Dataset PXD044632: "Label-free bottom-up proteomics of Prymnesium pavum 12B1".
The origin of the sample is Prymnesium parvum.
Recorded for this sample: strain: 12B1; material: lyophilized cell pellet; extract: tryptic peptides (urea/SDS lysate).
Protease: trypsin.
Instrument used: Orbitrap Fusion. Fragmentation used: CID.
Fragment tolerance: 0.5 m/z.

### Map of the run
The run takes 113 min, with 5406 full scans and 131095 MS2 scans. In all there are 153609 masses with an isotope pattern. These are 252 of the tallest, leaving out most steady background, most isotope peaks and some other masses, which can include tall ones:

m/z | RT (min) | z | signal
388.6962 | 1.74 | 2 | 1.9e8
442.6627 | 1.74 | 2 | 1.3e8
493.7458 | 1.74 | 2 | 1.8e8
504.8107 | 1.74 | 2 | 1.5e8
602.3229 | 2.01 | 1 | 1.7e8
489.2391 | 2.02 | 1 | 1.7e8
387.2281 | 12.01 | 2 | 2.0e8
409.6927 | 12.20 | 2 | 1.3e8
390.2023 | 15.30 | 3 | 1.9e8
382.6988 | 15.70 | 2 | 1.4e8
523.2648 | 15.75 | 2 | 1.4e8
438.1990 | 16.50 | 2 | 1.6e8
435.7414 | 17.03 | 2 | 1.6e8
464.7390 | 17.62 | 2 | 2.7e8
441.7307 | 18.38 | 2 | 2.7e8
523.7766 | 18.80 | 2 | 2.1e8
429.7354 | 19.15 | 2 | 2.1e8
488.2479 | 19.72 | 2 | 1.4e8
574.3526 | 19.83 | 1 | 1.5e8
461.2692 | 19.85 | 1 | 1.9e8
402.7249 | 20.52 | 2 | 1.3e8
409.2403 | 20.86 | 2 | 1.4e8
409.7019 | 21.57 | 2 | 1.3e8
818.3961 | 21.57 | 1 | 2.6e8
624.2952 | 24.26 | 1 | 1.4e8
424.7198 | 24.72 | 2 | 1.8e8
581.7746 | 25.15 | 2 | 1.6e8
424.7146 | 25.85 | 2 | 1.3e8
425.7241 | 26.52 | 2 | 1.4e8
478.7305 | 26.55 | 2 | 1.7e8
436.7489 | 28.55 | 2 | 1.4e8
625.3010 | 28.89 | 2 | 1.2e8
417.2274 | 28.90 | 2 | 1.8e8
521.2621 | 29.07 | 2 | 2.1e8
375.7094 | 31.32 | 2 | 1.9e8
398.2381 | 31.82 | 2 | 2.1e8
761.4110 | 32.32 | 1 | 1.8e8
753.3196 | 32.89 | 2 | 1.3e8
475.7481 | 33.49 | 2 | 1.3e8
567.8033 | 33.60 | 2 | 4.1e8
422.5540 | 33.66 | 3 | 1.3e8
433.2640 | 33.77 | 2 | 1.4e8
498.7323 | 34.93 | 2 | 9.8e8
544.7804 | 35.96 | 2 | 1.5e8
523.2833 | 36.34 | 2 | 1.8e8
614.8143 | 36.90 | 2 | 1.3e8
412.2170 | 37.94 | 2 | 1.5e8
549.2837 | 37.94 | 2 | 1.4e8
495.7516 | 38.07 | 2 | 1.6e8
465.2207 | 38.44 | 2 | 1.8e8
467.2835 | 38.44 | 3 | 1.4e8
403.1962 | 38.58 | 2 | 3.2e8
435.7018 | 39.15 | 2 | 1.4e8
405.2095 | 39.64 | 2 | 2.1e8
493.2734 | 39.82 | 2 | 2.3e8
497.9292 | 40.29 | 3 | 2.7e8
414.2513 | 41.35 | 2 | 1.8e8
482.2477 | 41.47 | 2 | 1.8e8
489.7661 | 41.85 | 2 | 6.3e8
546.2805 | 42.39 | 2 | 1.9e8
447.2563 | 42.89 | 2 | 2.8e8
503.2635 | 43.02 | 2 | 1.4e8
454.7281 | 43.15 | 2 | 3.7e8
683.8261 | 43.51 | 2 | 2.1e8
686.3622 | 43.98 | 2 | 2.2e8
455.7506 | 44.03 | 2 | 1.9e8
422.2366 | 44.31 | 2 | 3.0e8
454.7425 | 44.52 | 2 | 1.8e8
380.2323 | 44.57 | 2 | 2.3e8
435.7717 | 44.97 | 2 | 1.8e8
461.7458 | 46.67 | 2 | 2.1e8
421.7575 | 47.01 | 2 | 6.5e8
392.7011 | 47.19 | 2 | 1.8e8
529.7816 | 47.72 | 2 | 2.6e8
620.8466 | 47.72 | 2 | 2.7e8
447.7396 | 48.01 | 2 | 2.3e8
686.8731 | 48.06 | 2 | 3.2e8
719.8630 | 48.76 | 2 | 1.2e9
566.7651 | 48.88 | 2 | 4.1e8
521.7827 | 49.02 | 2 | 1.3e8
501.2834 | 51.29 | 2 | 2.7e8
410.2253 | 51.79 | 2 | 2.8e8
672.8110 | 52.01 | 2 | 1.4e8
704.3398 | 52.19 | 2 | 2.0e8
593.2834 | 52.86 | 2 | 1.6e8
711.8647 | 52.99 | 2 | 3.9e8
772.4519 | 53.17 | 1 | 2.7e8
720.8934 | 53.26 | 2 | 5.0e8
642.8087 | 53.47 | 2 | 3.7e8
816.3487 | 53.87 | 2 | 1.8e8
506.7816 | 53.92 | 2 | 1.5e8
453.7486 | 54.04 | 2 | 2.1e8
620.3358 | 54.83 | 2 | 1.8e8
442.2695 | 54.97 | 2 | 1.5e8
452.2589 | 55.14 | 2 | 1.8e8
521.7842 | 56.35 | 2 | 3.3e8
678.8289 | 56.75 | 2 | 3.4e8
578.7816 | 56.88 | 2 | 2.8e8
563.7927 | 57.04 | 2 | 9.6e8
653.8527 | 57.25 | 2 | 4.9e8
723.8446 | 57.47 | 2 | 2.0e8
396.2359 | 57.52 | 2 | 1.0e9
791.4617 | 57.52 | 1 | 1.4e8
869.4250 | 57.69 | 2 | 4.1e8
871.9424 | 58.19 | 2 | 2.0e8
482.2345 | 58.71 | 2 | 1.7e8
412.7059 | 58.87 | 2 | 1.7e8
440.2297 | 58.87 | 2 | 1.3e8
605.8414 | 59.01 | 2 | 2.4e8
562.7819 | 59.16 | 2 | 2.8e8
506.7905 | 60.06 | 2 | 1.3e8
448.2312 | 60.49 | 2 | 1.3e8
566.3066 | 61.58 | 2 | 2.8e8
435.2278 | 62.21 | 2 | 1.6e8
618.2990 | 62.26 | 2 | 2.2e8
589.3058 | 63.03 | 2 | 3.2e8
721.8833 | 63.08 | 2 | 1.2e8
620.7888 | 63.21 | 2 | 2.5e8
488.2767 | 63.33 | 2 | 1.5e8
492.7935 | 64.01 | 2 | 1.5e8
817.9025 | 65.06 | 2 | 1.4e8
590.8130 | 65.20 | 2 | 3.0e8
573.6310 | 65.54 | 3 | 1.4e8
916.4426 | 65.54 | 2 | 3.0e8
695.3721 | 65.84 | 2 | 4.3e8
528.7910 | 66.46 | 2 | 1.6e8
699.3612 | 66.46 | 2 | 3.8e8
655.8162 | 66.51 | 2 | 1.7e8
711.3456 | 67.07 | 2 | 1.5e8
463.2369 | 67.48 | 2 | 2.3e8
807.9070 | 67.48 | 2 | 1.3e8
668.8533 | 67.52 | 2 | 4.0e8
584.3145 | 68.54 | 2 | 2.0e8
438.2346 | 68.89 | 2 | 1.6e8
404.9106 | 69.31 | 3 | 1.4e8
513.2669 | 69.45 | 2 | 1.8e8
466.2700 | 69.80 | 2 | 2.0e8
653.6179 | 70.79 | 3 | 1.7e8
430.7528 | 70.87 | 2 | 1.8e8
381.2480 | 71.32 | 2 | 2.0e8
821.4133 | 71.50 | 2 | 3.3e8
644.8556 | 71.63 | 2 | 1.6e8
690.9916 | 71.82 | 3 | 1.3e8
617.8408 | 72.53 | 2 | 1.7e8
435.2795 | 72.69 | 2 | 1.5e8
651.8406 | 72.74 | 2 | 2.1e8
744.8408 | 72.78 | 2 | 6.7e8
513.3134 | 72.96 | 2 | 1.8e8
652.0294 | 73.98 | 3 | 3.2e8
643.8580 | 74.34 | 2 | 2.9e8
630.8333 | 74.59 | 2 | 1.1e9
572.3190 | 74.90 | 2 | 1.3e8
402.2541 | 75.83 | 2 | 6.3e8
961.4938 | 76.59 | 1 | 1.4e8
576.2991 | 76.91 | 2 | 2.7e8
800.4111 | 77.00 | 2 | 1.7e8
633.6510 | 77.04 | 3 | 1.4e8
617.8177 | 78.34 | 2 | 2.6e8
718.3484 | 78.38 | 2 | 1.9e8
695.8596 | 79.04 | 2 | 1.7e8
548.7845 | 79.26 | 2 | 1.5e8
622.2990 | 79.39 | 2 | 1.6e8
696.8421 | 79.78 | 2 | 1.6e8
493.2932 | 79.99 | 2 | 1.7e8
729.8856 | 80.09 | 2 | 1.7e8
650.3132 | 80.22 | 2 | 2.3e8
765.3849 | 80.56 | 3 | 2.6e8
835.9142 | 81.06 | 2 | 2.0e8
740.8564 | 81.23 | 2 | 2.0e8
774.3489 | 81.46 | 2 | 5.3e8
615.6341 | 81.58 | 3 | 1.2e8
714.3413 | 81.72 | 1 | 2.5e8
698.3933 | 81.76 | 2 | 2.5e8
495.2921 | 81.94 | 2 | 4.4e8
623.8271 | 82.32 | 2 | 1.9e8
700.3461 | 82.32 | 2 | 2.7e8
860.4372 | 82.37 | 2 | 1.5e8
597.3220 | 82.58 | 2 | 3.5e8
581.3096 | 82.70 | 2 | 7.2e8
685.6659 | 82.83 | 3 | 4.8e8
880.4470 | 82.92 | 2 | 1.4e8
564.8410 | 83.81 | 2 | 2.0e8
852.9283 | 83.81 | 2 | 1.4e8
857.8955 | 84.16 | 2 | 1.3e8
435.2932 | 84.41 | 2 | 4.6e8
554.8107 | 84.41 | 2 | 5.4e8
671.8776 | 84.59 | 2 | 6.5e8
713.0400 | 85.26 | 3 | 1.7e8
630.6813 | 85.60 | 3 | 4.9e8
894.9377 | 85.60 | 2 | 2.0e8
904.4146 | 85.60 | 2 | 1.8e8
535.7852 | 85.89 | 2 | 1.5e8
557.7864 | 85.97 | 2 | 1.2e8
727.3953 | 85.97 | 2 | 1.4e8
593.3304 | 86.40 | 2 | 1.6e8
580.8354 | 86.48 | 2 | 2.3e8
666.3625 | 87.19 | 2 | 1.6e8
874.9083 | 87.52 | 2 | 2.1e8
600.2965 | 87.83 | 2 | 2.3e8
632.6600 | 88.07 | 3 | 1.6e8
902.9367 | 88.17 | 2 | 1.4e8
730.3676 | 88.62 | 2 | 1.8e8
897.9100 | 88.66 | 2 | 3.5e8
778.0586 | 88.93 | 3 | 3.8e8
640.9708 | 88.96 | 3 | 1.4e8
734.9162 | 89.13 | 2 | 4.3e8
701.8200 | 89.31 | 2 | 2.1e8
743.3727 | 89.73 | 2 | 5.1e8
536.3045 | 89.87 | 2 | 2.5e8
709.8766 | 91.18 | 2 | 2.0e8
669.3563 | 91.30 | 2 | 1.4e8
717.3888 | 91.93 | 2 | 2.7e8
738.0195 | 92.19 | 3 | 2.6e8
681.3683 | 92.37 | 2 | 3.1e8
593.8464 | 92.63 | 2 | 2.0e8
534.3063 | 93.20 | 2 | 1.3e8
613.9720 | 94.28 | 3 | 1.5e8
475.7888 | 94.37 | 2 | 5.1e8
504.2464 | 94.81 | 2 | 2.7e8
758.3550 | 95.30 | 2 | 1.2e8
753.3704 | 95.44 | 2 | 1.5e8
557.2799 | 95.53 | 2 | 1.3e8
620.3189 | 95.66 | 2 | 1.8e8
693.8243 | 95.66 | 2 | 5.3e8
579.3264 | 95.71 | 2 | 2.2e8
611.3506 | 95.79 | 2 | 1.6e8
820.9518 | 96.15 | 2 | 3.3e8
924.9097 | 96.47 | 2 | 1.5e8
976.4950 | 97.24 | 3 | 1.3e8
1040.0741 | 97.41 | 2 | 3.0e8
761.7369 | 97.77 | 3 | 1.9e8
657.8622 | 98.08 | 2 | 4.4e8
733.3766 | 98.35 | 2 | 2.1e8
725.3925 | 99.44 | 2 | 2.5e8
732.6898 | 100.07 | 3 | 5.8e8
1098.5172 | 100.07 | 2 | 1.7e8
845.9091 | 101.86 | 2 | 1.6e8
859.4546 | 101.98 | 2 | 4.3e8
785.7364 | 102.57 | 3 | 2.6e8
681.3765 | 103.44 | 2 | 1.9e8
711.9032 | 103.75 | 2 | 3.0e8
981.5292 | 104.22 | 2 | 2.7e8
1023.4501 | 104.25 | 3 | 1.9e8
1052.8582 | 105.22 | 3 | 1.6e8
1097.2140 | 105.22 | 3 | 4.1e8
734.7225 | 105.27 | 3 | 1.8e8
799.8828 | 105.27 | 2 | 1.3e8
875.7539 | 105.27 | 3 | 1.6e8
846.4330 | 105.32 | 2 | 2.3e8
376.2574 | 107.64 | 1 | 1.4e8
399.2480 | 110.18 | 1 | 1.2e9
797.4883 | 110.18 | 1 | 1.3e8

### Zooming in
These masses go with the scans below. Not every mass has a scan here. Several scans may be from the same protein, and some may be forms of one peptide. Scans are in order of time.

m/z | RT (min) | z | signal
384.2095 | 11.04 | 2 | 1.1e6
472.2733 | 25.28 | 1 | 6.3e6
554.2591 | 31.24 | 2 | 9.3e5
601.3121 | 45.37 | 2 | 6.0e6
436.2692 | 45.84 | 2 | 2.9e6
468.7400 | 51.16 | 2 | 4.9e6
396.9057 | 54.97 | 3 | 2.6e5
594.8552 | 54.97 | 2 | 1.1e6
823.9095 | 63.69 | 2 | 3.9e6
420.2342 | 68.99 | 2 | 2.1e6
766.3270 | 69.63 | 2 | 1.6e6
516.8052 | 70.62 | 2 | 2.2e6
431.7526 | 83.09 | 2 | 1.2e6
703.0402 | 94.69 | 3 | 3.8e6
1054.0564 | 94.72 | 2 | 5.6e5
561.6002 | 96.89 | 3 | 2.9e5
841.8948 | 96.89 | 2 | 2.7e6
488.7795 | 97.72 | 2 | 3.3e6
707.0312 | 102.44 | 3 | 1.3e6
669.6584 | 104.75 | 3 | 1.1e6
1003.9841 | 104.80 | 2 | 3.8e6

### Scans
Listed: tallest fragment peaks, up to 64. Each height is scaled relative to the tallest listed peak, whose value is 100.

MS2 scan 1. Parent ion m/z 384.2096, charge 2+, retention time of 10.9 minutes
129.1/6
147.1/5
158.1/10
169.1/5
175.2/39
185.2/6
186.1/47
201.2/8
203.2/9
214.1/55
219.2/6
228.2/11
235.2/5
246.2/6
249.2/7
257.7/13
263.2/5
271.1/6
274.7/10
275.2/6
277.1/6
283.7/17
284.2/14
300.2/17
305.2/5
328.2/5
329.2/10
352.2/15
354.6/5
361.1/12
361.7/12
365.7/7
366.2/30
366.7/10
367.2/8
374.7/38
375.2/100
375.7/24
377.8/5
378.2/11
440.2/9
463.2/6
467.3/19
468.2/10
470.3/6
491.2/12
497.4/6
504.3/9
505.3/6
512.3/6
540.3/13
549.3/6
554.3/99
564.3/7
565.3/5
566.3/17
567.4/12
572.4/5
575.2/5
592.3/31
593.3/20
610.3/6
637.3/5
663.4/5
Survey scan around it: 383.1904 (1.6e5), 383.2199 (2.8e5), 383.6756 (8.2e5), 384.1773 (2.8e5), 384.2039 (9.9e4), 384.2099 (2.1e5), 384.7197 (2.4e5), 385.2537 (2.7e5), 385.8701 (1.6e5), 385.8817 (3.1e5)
Best hit: no peptide assigned

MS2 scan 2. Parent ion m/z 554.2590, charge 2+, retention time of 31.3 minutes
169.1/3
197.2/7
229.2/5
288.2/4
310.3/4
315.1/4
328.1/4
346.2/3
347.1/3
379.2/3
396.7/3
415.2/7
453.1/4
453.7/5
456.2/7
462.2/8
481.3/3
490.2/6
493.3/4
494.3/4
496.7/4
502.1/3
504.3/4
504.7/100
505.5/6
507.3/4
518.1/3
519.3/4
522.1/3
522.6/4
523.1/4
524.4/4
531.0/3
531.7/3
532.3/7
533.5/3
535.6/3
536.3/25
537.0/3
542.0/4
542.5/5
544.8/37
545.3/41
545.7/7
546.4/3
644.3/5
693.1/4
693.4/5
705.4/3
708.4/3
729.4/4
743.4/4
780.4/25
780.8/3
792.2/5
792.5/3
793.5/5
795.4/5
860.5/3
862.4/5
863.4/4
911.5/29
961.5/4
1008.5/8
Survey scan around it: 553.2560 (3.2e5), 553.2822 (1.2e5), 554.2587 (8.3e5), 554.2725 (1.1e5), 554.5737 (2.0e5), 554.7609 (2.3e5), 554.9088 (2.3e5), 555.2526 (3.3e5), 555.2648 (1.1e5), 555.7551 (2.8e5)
Best hit: VPMSGEQMTK
Reliability: 99%
From: Flagellar associated protein (AB1Y20_010535, A0AB34IPT2)
Labelled peaks: 169.1 a(2), 197.2 b(2), 310.3 b(3)-H2O, 379.2 y(3), 415.2 b(4), 504.7 y(9)++, 507.3 y(4), 545.3 precursor-H2O++, 693.4 y(6), 729.4 b(7), 780.4 y(7), 860.5 b(8), 911.5 y(8), 961.5 b(9), 1008.5 y(9)

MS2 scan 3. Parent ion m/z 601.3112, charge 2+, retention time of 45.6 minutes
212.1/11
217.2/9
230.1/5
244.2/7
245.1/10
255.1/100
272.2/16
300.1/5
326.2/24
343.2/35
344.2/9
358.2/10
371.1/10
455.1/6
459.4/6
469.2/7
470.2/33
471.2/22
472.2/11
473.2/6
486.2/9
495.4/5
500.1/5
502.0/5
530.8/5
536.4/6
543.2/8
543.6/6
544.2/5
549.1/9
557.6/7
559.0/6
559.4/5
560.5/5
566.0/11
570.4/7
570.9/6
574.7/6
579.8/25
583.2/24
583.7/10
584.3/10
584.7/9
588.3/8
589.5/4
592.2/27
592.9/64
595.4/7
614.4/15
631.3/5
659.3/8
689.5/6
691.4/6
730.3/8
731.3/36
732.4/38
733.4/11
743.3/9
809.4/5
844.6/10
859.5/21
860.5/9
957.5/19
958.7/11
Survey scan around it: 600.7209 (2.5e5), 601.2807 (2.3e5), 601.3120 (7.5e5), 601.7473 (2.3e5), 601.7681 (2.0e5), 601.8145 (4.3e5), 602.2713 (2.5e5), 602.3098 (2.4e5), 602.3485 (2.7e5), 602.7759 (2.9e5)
Best hit: IMLTEAANNPK
Reliability: 99%
From: Actin-related protein 2 (AB1Y20_006427, A0AB34J371)
Labelled peaks: 217.2 a(2), 244.2 y(2), 245.1 b(2), 272.2 y(5)++, 358.2 y(3) or b(3), 459.4 b(4), 470.2 y(9)-H2O++, 543.2 y(5), 570.4 b(5)-H2O, 588.3 b(5), 592.2 precursor-H2O++, 614.4 y(6), 659.3 b(6), 730.3 b(7), 743.3 y(7), 844.6 y(8) or b(8), 957.5 y(9), 958.7 y(9) iso1

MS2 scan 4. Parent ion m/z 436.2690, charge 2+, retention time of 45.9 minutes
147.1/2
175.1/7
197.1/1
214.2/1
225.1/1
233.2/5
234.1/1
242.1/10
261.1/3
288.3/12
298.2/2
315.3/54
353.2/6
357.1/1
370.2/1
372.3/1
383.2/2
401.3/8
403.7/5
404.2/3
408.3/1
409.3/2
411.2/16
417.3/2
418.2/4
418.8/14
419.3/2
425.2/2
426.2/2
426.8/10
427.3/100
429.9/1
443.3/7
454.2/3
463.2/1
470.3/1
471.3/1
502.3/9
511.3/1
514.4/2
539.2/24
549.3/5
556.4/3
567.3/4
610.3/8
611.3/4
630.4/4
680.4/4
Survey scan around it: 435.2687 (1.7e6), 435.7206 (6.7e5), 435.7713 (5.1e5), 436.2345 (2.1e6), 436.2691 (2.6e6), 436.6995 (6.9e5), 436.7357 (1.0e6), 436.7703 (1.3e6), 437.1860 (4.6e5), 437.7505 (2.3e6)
Best hit: QLQTIIR
Reliability: 99%
From: Importin N-terminal domain-containing protein (AB1Y20_007671, A0AB34IY86)
Labelled peaks: 175.1 y(1), 242.1 b(2), 288.3 y(2), 353.2 b(3)-NH3, 401.3 y(3), 427.3 precursor-H2O++, 443.3 a(4), 454.2 b(4)-NH3, 502.3 y(4), 556.4 a(5), 567.3 b(5)-NH3, 630.4 y(5), 680.4 b(6)-NH3

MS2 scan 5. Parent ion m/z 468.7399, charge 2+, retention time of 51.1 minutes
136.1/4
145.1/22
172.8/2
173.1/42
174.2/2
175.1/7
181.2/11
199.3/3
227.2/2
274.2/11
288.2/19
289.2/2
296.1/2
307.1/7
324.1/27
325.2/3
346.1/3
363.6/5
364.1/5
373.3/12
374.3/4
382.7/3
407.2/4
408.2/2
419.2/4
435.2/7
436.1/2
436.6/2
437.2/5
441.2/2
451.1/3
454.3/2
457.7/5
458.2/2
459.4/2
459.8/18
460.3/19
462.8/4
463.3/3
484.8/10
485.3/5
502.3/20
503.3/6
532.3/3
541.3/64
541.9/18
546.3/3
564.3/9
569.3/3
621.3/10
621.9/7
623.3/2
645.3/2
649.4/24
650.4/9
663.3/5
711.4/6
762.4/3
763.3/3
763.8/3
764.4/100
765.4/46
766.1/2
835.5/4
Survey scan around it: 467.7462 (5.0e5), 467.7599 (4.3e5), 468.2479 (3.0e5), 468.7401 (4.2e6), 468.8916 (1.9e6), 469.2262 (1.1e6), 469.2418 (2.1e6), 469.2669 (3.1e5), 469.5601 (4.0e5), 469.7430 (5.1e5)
Best hit: TADFEVVR
Reliability: 99%
From: Actin-related protein 2 (AB1Y20_006427, A0AB34J371)
Labelled peaks: 145.1 a(2), 173.1 b(2), 175.1 y(1), 274.2 y(2), 288.2 b(3), 373.3 y(3), 374.3 y(3) iso1, 382.7 y(6)++, 407.2 a(4), 435.2 b(4), 436.1 b(4) iso1, 459.8 precursor-H2O++, 485.3 y(4)-NH3, 502.3 y(4), 503.3 y(4) iso1, 546.3 b(5)-H2O, 564.3 b(5), 645.3 b(6)-H2O, 649.4 y(5), 650.4 y(5) iso1, 663.3 b(6), 762.4 b(7), 764.4 y(6), 765.4 y(6) iso1, 835.5 y(7)

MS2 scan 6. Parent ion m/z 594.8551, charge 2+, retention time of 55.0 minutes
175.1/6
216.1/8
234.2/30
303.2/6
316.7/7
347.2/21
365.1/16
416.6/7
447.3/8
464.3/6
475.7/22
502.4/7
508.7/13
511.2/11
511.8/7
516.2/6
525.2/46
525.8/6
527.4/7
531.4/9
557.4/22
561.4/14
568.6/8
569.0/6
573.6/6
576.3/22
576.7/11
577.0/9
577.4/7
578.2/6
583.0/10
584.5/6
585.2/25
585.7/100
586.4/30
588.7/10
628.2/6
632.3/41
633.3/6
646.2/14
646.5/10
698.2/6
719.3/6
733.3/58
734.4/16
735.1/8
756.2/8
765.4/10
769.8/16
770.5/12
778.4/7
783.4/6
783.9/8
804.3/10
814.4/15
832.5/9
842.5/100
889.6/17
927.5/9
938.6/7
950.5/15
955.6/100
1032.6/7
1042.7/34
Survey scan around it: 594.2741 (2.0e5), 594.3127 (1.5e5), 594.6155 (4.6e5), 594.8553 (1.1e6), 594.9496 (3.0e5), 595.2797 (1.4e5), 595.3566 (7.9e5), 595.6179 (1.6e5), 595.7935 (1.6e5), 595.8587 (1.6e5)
Best hit: RQLYAPILSK
Reliability: 99%
From: Importin N-terminal domain-containing protein (AB1Y20_007671, A0AB34IY86)
Labelled peaks: 216.1 y(2)-H2O, 234.2 y(2), 316.7 b(5)++, 347.2 y(3), 557.4 y(5), 561.4 b(4), 585.7 precursor-H2O++, 632.3 b(5), 633.3 b(5) iso1, 842.5 b(7), 938.6 b(8)-NH3, 955.6 b(8), 1032.6 y(9), 1042.7 b(9)

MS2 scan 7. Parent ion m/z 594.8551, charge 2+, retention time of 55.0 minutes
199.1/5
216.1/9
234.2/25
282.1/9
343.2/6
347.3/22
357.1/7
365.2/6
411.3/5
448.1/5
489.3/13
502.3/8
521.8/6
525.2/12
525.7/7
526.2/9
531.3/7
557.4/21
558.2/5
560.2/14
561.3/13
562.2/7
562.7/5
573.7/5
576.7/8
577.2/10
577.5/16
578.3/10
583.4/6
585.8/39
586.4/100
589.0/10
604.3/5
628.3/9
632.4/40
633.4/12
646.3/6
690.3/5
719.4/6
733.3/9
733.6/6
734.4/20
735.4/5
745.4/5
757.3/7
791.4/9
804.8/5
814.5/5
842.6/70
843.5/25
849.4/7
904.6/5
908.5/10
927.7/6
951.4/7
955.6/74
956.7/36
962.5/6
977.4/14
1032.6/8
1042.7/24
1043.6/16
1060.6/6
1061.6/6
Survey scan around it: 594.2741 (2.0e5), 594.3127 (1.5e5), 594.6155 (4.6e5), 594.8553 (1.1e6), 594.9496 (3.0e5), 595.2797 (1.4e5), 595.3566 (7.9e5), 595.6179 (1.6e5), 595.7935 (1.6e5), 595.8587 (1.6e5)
The same precursor as scan 6 and at about the same time. Recurring here: that scan's b(5), b(7), b(8), b(9), y(2), y(3), y(5) and y(9).
Best hit: RQLYAPILSK
Reliability: 99%
From: Importin N-terminal domain-containing protein (AB1Y20_007671, A0AB34IY86)
Labelled peaks: 216.1 y(2)-H2O, 234.2 y(2), 347.3 y(3), 557.4 y(5), 585.8 precursor-H2O++, 628.3 y(6), 632.4 b(5), 633.4 b(5) iso1, 791.4 y(7), 842.6 b(7), 843.5 b(7) iso1, 904.6 y(8), 927.7 a(8), 955.6 b(8), 956.7 b(8) iso1, 1032.6 y(9), 1042.7 b(9), 1043.6 b(9) iso1

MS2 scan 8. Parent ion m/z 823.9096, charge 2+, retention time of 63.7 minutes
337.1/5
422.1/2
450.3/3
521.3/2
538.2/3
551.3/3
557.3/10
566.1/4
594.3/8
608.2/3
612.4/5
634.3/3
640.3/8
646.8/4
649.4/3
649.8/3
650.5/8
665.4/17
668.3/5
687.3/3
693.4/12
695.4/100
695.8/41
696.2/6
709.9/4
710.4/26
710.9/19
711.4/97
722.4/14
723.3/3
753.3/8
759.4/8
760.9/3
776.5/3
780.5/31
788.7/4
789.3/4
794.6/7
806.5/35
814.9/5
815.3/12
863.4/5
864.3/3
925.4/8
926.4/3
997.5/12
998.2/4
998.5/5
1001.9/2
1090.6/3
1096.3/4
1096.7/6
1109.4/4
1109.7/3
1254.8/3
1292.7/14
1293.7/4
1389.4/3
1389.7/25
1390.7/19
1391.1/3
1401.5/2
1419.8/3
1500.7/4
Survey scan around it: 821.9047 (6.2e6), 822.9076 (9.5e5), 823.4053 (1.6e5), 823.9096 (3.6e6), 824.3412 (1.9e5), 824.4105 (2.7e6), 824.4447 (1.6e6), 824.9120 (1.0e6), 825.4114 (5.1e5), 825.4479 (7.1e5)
Best hit: [+42.0106]-SKPPVVC[+57.0215]DNGTGFVK
Reliability: 99%
From: Actin-related protein 2 (AB1Y20_006427, A0AB34J371)
Labelled peaks: 450.3 y(4), 646.8 y(12)++, 650.5 b(6), 695.4 y(13)++, 722.4 y(7), 723.3 y(7) iso1, 759.4 y(14)++, 925.4 b(8), 926.4 b(8) iso1, 997.5 y(9), 1254.8 b(12), 1292.7 y(12), 1293.7 y(12) iso1, 1389.7 y(13), 1390.7 y(13) iso1, 1500.7 b(14)

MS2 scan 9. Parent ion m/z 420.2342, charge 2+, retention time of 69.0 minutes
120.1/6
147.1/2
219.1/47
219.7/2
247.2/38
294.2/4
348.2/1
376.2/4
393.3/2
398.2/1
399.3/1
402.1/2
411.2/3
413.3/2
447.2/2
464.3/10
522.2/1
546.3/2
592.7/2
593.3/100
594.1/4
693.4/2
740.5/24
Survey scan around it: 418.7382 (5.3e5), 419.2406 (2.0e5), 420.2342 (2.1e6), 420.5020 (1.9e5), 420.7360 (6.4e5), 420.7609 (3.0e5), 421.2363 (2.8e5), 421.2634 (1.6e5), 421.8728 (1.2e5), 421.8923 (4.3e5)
Best hit: VFEAVFK
Reliability: 99%
From: Importin N-terminal domain-containing protein (AB1Y20_007671, A0AB34IY86)
Labelled peaks: 120.1 Imm-F, 147.1 y(1), 219.1 a(2), 247.2 b(2), 294.2 y(2), 348.2 a(3), 393.3 y(3), 411.2 precursor-H2O++, 464.3 y(4), 546.3 b(5), 593.3 y(5), 693.4 b(6), 740.5 y(6)

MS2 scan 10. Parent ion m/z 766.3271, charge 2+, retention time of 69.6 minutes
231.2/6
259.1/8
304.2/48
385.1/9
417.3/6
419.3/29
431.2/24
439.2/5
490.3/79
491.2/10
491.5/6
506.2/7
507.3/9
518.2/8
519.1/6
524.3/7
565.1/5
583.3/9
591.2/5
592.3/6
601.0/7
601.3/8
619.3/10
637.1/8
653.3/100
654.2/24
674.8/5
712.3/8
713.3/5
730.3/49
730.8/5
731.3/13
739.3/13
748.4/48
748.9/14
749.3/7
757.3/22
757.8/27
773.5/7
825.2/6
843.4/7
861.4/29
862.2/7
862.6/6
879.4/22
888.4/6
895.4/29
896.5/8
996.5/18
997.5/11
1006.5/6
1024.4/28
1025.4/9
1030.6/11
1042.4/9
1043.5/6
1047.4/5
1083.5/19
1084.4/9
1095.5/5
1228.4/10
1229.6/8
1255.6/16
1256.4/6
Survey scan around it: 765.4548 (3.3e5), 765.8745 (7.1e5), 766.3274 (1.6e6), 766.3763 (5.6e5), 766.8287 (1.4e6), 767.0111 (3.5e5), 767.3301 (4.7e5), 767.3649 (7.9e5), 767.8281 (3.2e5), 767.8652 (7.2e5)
Best hit: EFGDSTELYADER
Reliability: 99%
From: Importin N-terminal domain-containing protein (AB1Y20_007671, A0AB34IY86)
Labelled peaks: 259.1 b(2)-H2O, 304.2 y(2), 419.3 y(3), 431.2 b(4)-H2O, 439.2 y(7)-H2O++, 490.3 y(4), 491.2 y(4) iso1, 518.2 b(5)-H2O, 619.3 b(6)-H2O, 653.3 y(5), 654.2 y(5) iso1, 748.4 b(7)-H2O, 757.3 precursor-H2O++, 861.4 b(8)-H2O, 862.2 b(8)-H2O iso1, 879.4 b(8), 895.4 y(7), 896.5 y(7) iso1, 996.5 y(8), 997.5 y(8) iso1, 1024.4 b(9)-H2O, 1025.4 b(9)-H2O iso1, 1042.4 b(9), 1043.5 b(9) iso1, 1083.5 y(9), 1084.4 y(9) iso1, 1095.5 b(10)-H2O, 1228.4 b(11), 1229.6 b(11) iso1, 1255.6 y(11), 1256.4 y(11) iso1

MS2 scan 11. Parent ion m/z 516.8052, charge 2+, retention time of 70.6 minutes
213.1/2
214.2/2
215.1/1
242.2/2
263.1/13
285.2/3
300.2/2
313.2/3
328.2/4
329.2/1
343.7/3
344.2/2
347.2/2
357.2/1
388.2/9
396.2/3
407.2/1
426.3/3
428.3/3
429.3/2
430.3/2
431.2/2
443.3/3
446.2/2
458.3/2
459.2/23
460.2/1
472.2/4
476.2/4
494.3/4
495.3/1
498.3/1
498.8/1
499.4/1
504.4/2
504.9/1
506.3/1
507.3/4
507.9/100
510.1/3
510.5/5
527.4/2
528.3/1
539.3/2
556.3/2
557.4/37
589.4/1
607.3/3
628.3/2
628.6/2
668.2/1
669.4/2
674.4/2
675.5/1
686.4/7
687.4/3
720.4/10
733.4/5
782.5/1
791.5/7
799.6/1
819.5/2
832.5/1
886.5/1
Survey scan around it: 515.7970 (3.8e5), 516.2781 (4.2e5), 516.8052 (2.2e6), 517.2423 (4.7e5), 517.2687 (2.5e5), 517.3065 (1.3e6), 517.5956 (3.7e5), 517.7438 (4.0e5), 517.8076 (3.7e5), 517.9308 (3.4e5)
Relative to scan 6, this peptide measures about 156.10 Da lighter. The peaks in common include scan 6's y(5). Moved by the same mass: scan 6's b(5) to 476.2 (b(4) here), b(7) to 686.4 (b(6) here).
Best hit: QLYAPILSK
Reliability: 99%
From: Importin N-terminal domain-containing protein (AB1Y20_007671, A0AB34IY86)
Labelled peaks: 388.2 b(3)-NH3, 443.3 y(4)-NH3, 459.2 b(4)-NH3, 460.2 b(4)-NH3 iso1, 476.2 b(4), 507.9 precursor-H2O++, 539.3 y(5)-H2O, 556.3 b(5)-NH3, 557.4 y(5), 628.3 y(6), 686.4 b(6), 687.4 b(6) iso1, 791.5 y(7)

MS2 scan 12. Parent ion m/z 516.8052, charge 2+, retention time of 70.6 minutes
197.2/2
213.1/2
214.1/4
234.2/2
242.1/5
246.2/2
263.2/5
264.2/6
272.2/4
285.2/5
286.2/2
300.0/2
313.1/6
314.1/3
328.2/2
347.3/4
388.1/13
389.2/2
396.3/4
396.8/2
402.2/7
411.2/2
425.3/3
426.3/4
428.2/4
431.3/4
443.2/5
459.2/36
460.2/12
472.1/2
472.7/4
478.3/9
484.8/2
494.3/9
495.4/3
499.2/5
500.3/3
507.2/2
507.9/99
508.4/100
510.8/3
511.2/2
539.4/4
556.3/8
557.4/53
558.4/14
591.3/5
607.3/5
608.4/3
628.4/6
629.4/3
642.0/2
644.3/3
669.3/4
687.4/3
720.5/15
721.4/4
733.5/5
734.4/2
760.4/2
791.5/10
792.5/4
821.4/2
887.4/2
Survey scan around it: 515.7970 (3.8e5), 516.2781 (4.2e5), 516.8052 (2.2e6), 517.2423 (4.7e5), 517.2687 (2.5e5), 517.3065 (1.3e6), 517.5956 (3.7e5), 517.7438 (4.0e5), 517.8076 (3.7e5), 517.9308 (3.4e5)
Same precursor as scan 11 and at about the same time. Recurring here: that scan's y(5), y(6) and y(7).
Best hit: QLYAPILSK
Reliability: 99%
From: Importin N-terminal domain-containing protein (AB1Y20_007671, A0AB34IY86)
Labelled peaks: 214.1 a(2), 234.2 y(2), 242.1 b(2), 347.3 y(3), 388.1 b(3)-NH3, 389.2 b(3)-NH3 iso1, 459.2 b(4)-NH3, 507.9 precursor-H2O++, 539.4 y(5)-H2O, 556.3 b(5)-NH3, 557.4 y(5), 558.4 y(5) iso1, 628.4 y(6), 629.4 y(6) iso1, 669.3 b(6)-NH3, 791.5 y(7), 792.5 y(7) iso1

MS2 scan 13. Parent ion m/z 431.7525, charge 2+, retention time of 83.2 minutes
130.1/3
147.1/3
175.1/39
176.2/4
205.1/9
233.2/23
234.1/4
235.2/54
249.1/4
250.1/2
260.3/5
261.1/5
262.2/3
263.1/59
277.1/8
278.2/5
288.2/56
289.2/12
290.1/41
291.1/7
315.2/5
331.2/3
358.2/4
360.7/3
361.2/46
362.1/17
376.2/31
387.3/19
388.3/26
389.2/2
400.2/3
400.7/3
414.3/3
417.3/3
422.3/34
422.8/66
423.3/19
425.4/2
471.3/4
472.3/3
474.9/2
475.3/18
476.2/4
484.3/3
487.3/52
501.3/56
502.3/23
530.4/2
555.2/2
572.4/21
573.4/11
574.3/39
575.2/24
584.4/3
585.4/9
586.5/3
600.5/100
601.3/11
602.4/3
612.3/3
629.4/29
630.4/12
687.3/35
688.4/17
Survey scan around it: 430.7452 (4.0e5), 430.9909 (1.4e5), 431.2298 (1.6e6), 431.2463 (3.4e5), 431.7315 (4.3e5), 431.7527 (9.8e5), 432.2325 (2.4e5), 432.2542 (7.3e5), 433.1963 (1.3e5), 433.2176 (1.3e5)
Best hit: DFLVQLK
Reliability: 95%
From: Importin N-terminal domain-containing protein (AB1Y20_007671, A0AB34IY86)
Labelled peaks: 130.1 y(1)-NH3, 147.1 y(1), 235.2 a(2), 260.3 y(2), 263.1 b(2), 358.2 b(3)-H2O, 376.2 b(3), 388.3 y(3), 389.2 y(3) iso1, 422.8 precursor-H2O++, 475.3 b(4), 476.2 b(4) iso1, 487.3 y(4), 585.4 b(5)-H2O, 586.5 b(5)-H2O iso1, 600.5 y(5), 601.3 y(5) iso1

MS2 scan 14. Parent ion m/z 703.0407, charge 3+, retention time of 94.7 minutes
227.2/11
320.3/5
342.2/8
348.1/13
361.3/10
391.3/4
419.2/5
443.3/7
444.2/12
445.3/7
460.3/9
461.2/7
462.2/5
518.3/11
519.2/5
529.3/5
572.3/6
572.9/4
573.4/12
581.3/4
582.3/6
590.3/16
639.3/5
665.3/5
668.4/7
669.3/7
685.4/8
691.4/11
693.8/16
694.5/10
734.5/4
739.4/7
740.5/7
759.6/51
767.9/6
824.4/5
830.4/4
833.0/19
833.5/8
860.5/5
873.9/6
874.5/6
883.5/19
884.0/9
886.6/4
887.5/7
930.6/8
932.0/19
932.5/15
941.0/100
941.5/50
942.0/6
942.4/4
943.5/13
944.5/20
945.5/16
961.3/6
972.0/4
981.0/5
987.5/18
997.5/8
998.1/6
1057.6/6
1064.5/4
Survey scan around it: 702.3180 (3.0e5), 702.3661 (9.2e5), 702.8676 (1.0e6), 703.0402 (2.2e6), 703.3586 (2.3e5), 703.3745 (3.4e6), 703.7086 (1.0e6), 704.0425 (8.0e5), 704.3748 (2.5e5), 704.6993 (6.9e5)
Best hit: LLDTFIDKSEDQELVLTK
Reliability: 99%
From: Importin N-terminal domain-containing protein (AB1Y20_007671, A0AB34IY86)
Labelled peaks: 227.2 b(2), 342.2 b(3), 361.3 y(3), 460.3 y(4), 573.4 y(5), 581.3 y(10)++, 590.3 b(5), 639.3 b(11)++, 685.4 b(6)-H2O or y(6)-NH3, 693.8 y(12)-H2O++, 694.5 b(12)-H2O++ or y(12)-NH3++, 759.6 y(13)++, 767.9 b(13)++, 830.4 y(7), 833.0 y(14)++, 873.9 b(15)++, 883.5 y(15)++, 930.6 b(16)++, 932.0 y(16)-H2O++, 941.0 y(16)++, 981.0 b(17)++, 997.5 y(17)++

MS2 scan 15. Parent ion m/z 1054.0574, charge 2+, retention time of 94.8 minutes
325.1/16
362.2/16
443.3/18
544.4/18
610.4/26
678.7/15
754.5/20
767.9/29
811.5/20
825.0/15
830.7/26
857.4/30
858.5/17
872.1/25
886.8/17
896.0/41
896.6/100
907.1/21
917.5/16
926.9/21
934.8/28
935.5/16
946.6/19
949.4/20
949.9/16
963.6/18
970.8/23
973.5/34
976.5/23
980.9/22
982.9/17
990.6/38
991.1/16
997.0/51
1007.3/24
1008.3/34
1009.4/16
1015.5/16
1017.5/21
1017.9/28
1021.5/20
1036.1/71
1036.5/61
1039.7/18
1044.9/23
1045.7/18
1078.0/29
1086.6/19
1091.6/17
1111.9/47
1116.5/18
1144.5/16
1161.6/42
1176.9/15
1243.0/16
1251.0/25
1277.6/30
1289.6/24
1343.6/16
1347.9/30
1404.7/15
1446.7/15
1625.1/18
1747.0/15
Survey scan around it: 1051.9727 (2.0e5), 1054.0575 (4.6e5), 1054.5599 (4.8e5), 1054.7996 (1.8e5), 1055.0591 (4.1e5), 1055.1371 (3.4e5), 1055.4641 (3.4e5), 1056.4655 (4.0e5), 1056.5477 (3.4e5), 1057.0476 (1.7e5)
Best hit: LLDTFIDKSEDQELVLTK
Reliability: 90%
From: Importin N-terminal domain-containing protein (AB1Y20_007671, A0AB34IY86)
Labelled peaks: 443.3 b(4), 767.9 b(13)++, 830.7 y(7), 946.6 b(8), 1015.5 b(9)-H2O, 1044.9 precursor-H2O++, 1144.5 b(10)-H2O or y(10)-NH3, 1161.6 y(10), 1277.6 b(11), 1289.6 y(11), 1404.7 y(12), 1747.0 b(15)

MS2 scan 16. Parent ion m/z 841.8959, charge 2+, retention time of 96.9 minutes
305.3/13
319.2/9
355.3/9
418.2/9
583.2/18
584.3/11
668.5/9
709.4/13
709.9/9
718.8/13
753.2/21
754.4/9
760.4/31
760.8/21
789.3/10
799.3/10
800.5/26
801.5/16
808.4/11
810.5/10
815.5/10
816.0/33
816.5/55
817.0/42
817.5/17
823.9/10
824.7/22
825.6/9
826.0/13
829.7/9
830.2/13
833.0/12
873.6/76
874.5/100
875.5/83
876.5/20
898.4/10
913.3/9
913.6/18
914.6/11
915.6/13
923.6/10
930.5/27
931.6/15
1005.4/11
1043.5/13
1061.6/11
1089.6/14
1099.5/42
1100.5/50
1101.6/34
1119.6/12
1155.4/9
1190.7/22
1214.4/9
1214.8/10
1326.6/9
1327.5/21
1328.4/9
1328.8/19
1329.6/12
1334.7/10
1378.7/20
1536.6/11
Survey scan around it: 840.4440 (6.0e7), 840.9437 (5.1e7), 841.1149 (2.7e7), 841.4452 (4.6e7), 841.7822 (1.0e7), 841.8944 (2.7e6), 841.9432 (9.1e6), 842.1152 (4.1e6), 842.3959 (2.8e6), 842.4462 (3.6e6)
Best hit: AEYEEMGIDNLLASK
Reliability: 99%
From: Actin-related protein 2 (AB1Y20_006427, A0AB34J371)
Labelled peaks: 305.3 y(3), 418.2 y(4), 753.2 b(6), 754.4 b(6) iso1, 760.4 y(7), 810.5 b(7), 833.0 precursor-H2O++, 873.6 y(8), 913.6 y(9)-NH3, 914.6 y(9)-NH3 iso1, 930.5 y(9), 931.6 y(9) iso1, 1043.5 y(10)-H2O, 1061.6 y(10), 1190.7 y(11), 1378.7 b(12), 1536.6 b(14)

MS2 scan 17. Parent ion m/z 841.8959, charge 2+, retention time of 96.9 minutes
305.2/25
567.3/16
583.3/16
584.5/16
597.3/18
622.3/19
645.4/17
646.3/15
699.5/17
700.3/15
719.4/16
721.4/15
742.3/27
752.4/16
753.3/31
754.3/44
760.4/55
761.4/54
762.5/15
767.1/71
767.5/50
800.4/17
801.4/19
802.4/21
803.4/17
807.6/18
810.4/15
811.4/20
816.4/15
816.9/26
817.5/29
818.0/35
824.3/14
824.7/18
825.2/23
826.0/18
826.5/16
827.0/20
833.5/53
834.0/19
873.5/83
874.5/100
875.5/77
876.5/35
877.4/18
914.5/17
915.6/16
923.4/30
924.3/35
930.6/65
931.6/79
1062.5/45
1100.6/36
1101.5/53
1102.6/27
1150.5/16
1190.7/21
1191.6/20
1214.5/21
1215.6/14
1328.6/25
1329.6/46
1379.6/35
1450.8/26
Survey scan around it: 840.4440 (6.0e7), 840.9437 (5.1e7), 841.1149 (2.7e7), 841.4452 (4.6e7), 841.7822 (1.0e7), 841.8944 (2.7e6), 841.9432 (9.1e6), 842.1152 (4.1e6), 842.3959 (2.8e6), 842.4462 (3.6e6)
The same precursor as scan 16 and at about the same time. Recurring here: that scan's b(6), b(7), y(3), y(7), y(8), y(9) and y(11).
Best hit: AEYEEMGIDNLLASK
Reliability: 99%
From: Actin-related protein 2 (AB1Y20_006427, A0AB34J371)
Labelled peaks: 305.2 y(3), 622.3 b(5), 645.4 y(6), 742.3 y(13)++ or y(7)-H2O, 753.3 b(6), 760.4 y(7), 810.4 b(7), 873.5 y(8), 923.4 b(8), 930.6 y(9), 1190.7 y(11)

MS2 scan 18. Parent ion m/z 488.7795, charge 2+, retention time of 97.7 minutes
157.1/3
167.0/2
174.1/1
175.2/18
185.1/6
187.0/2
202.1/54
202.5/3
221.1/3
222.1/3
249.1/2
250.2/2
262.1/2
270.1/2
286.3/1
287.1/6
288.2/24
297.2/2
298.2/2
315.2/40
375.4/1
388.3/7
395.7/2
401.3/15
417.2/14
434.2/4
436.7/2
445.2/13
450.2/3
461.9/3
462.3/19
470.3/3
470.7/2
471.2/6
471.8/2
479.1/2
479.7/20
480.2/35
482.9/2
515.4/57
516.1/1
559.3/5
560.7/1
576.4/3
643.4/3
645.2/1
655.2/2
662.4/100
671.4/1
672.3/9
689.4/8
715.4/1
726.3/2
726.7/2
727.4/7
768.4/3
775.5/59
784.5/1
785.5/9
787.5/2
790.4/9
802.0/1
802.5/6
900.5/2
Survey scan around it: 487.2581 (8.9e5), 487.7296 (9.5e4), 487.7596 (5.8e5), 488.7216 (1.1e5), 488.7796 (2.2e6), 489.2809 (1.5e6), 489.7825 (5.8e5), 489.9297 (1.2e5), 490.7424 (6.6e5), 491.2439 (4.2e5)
Best hit: SNLFNLLR
Reliability: 99%
From: Importin N-terminal domain-containing protein (AB1Y20_007671, A0AB34IY86)
Labelled peaks: 157.1 y(1)-H2O, 175.2 y(1), 185.1 b(2)-NH3, 202.1 b(2), 287.1 a(3), 288.2 y(2), 297.2 b(3)-H2O, 315.2 b(3), 388.3 y(6)++, 401.3 y(3), 445.2 b(4)-NH3 or y(7)++, 462.3 b(4), 480.2 precursor-H2O++, 515.4 y(4), 559.3 b(5)-NH3, 576.4 b(5), 662.4 y(5), 671.4 b(6)-H2O, 672.3 b(6)-NH3, 689.4 b(6), 775.5 y(6), 785.5 b(7)-NH3, 802.5 b(7)

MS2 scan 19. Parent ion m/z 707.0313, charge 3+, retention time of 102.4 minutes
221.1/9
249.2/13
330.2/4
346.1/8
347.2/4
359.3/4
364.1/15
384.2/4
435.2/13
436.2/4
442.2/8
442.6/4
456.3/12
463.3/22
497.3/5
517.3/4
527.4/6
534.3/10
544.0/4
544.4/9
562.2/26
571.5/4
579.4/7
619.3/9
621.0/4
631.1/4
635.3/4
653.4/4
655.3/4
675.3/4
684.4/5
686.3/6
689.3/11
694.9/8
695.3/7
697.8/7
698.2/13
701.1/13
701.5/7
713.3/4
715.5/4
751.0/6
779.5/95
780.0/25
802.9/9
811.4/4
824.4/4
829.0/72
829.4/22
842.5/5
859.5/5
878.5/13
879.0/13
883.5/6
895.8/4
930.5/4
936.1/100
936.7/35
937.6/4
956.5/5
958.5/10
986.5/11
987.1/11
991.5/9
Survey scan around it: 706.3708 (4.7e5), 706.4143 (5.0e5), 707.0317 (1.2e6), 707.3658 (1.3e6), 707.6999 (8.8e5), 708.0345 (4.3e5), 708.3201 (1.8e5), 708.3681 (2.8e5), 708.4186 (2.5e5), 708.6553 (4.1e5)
Best hit: FTDVVGVDEAKQDLQDIVK
Reliability: 99%
From: AAA+ ATPase domain-containing protein (AB1Y20_015861, A0AB34K1E8)
Labelled peaks: 221.1 a(2), 249.2 b(2), 346.1 b(3)-H2O, 359.3 y(3), 364.1 b(3), 435.2 a(4), 456.3 y(4)-H2O, 463.3 b(4), 517.3 b(10)++, 534.3 a(5), 544.0 y(9)++, 562.2 b(5), 579.4 y(10)++, 619.3 b(6), 715.5 y(6), 779.5 y(14)++, 829.0 y(15)++, 878.5 y(16)++, 936.1 y(17)++, 958.5 y(8), 986.5 y(18)++

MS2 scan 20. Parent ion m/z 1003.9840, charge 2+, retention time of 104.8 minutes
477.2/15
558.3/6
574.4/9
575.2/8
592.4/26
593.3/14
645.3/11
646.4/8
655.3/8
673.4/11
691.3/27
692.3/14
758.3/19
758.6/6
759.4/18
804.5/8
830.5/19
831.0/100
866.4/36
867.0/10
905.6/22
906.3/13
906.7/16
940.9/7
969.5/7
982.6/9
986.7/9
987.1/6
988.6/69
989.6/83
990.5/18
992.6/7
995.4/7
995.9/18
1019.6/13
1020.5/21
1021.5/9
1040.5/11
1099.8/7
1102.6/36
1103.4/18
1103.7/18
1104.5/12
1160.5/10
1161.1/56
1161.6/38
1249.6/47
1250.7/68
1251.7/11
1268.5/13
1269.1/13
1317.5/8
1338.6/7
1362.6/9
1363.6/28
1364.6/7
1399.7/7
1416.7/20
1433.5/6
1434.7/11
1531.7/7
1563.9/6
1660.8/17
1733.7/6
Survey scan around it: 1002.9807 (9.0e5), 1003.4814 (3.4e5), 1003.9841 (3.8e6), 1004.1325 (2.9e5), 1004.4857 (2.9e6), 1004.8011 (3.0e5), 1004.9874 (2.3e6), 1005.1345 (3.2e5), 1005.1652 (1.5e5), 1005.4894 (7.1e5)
Best hit: FEAPEALFNPSLVDSDQK
Reliability: 99%
From: Actin-related protein 2 (AB1Y20_006427, A0AB34J371)
Labelled peaks: 477.2 y(4), 574.4 b(5), 592.4 y(5), 645.3 b(6), 691.3 y(6), 692.3 y(6) iso1, 758.3 b(7), 804.5 y(7), 830.5 y(15)++, 866.4 y(16)++, 905.6 b(8), 988.6 y(9), 1019.6 b(9), 1102.6 y(10), 1103.4 y(10) iso1, 1249.6 y(11), 1362.6 y(12), 1416.7 y(13)-NH3, 1433.5 y(13)

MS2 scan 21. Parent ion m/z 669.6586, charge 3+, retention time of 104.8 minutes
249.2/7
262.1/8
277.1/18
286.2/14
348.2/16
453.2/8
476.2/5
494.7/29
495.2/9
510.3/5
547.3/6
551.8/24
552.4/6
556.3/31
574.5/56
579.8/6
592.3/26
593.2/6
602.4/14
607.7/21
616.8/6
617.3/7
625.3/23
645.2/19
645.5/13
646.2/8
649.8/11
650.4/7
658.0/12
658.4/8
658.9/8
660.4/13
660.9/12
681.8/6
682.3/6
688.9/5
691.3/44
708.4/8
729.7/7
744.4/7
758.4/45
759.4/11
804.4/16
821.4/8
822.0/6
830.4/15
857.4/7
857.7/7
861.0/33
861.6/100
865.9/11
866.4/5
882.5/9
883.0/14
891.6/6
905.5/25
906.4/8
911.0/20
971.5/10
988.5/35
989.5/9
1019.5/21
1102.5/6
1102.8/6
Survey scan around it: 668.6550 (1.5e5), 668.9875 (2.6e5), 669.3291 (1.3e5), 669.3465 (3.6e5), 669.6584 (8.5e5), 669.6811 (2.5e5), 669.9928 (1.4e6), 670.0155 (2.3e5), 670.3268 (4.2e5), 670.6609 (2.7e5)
Same neutral mass as scan 20, in a different charge state and at about the same time. Recurring here: scan 20's b(8), b(9), y(5), y(6), y(7), y(9), y(10) and y(15)++.
Best hit: FEAPEALFNPSLVDSDQK
Reliability: 99%
From: Actin-related protein 2 (AB1Y20_006427, A0AB34J371)
Labelled peaks: 249.2 a(2), 277.1 b(2), 348.2 b(3), 494.7 y(9)++, 510.3 b(9)++, 551.8 y(10)++, 556.3 b(5)-H2O, 592.3 y(5), 593.2 y(5) iso1, 602.4 b(11)++, 625.3 y(11)++, 645.2 b(6), 649.8 b(12)-H2O++, 681.8 y(12)++, 691.3 y(6), 758.4 b(7), 759.4 b(7) iso1, 804.4 y(7), 821.4 y(15)-H2O++, 830.4 y(15)++, 865.9 y(16)++, 891.6 y(8), 905.5 b(8), 906.4 b(8) iso1, 971.5 y(9)-NH3, 988.5 y(9), 989.5 y(9) iso1, 1019.5 b(9), 1102.5 y(10)

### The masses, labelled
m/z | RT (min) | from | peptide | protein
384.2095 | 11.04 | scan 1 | not assigned | -
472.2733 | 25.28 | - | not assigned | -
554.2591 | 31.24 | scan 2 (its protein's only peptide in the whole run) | VPMSGEQMTK | Flagellar associated protein (A0AB34IPT2) (rests on one peptide)
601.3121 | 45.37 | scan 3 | IMLTEAANNPK | Actin-related protein 2 (A0AB34J371)
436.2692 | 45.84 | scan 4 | QLQTIIR | Importin N-terminal domain-containing protein (A0AB34IY86)
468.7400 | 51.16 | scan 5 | TADFEVVR | Actin-related protein 2 (A0AB34J371)
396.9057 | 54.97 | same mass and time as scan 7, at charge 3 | RQLYAPILSK | Importin N-terminal domain-containing protein (A0AB34IY86)
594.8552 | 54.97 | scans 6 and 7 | RQLYAPILSK | Importin N-terminal domain-containing protein (A0AB34IY86)
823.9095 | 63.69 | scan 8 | [+42.0106]-SKPPVVC[+57.0215]DNGTGFVK | Actin-related protein 2 (A0AB34J371)
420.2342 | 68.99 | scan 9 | VFEAVFK | Importin N-terminal domain-containing protein (A0AB34IY86)
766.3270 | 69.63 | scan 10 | EFGDSTELYADER | Importin N-terminal domain-containing protein (A0AB34IY86)
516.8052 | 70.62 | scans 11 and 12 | QLYAPILSK | Importin N-terminal domain-containing protein (A0AB34IY86)
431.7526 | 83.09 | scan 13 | DFLVQLK | Importin N-terminal domain-containing protein (A0AB34IY86)
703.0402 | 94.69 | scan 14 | LLDTFIDKSEDQELVLTK | Importin N-terminal domain-containing protein (A0AB34IY86)
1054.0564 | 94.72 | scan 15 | LLDTFIDKSEDQELVLTK | Importin N-terminal domain-containing protein (A0AB34IY86)
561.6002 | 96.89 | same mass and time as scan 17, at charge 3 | AEYEEMGIDNLLASK | Actin-related protein 2 (A0AB34J371)
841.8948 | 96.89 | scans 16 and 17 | AEYEEMGIDNLLASK | Actin-related protein 2 (A0AB34J371)
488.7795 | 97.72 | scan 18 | SNLFNLLR | Importin N-terminal domain-containing protein (A0AB34IY86)
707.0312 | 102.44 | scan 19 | FTDVVGVDEAKQDLQDIVK | AAA+ ATPase domain-containing protein (A0AB34K1E8)
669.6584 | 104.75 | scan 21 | FEAPEALFNPSLVDSDQK | Actin-related protein 2 (A0AB34J371)
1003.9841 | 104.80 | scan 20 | FEAPEALFNPSLVDSDQK | Actin-related protein 2 (A0AB34J371)

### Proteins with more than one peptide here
- Scans 3, 5, 8, 16, 17, 20 and 21: 5 peptides of Actin-related protein 2 (AB1Y20_006427, A0AB34J371). These scans cover residues 2-16, 103-113, 203-210, 255-272 and 372-386 of its 389 residues.
- Scans 4, 6, 7, 9, 10, 11, 12, 13, 14, 15 and 18: 8 peptides of Importin N-terminal domain-containing protein (AB1Y20_007671, A0AB34IY86). These scans cover residues 429-438, 711-717, 785-802, 849-855, 873-880 and 1044-1063 of its 1097 residues.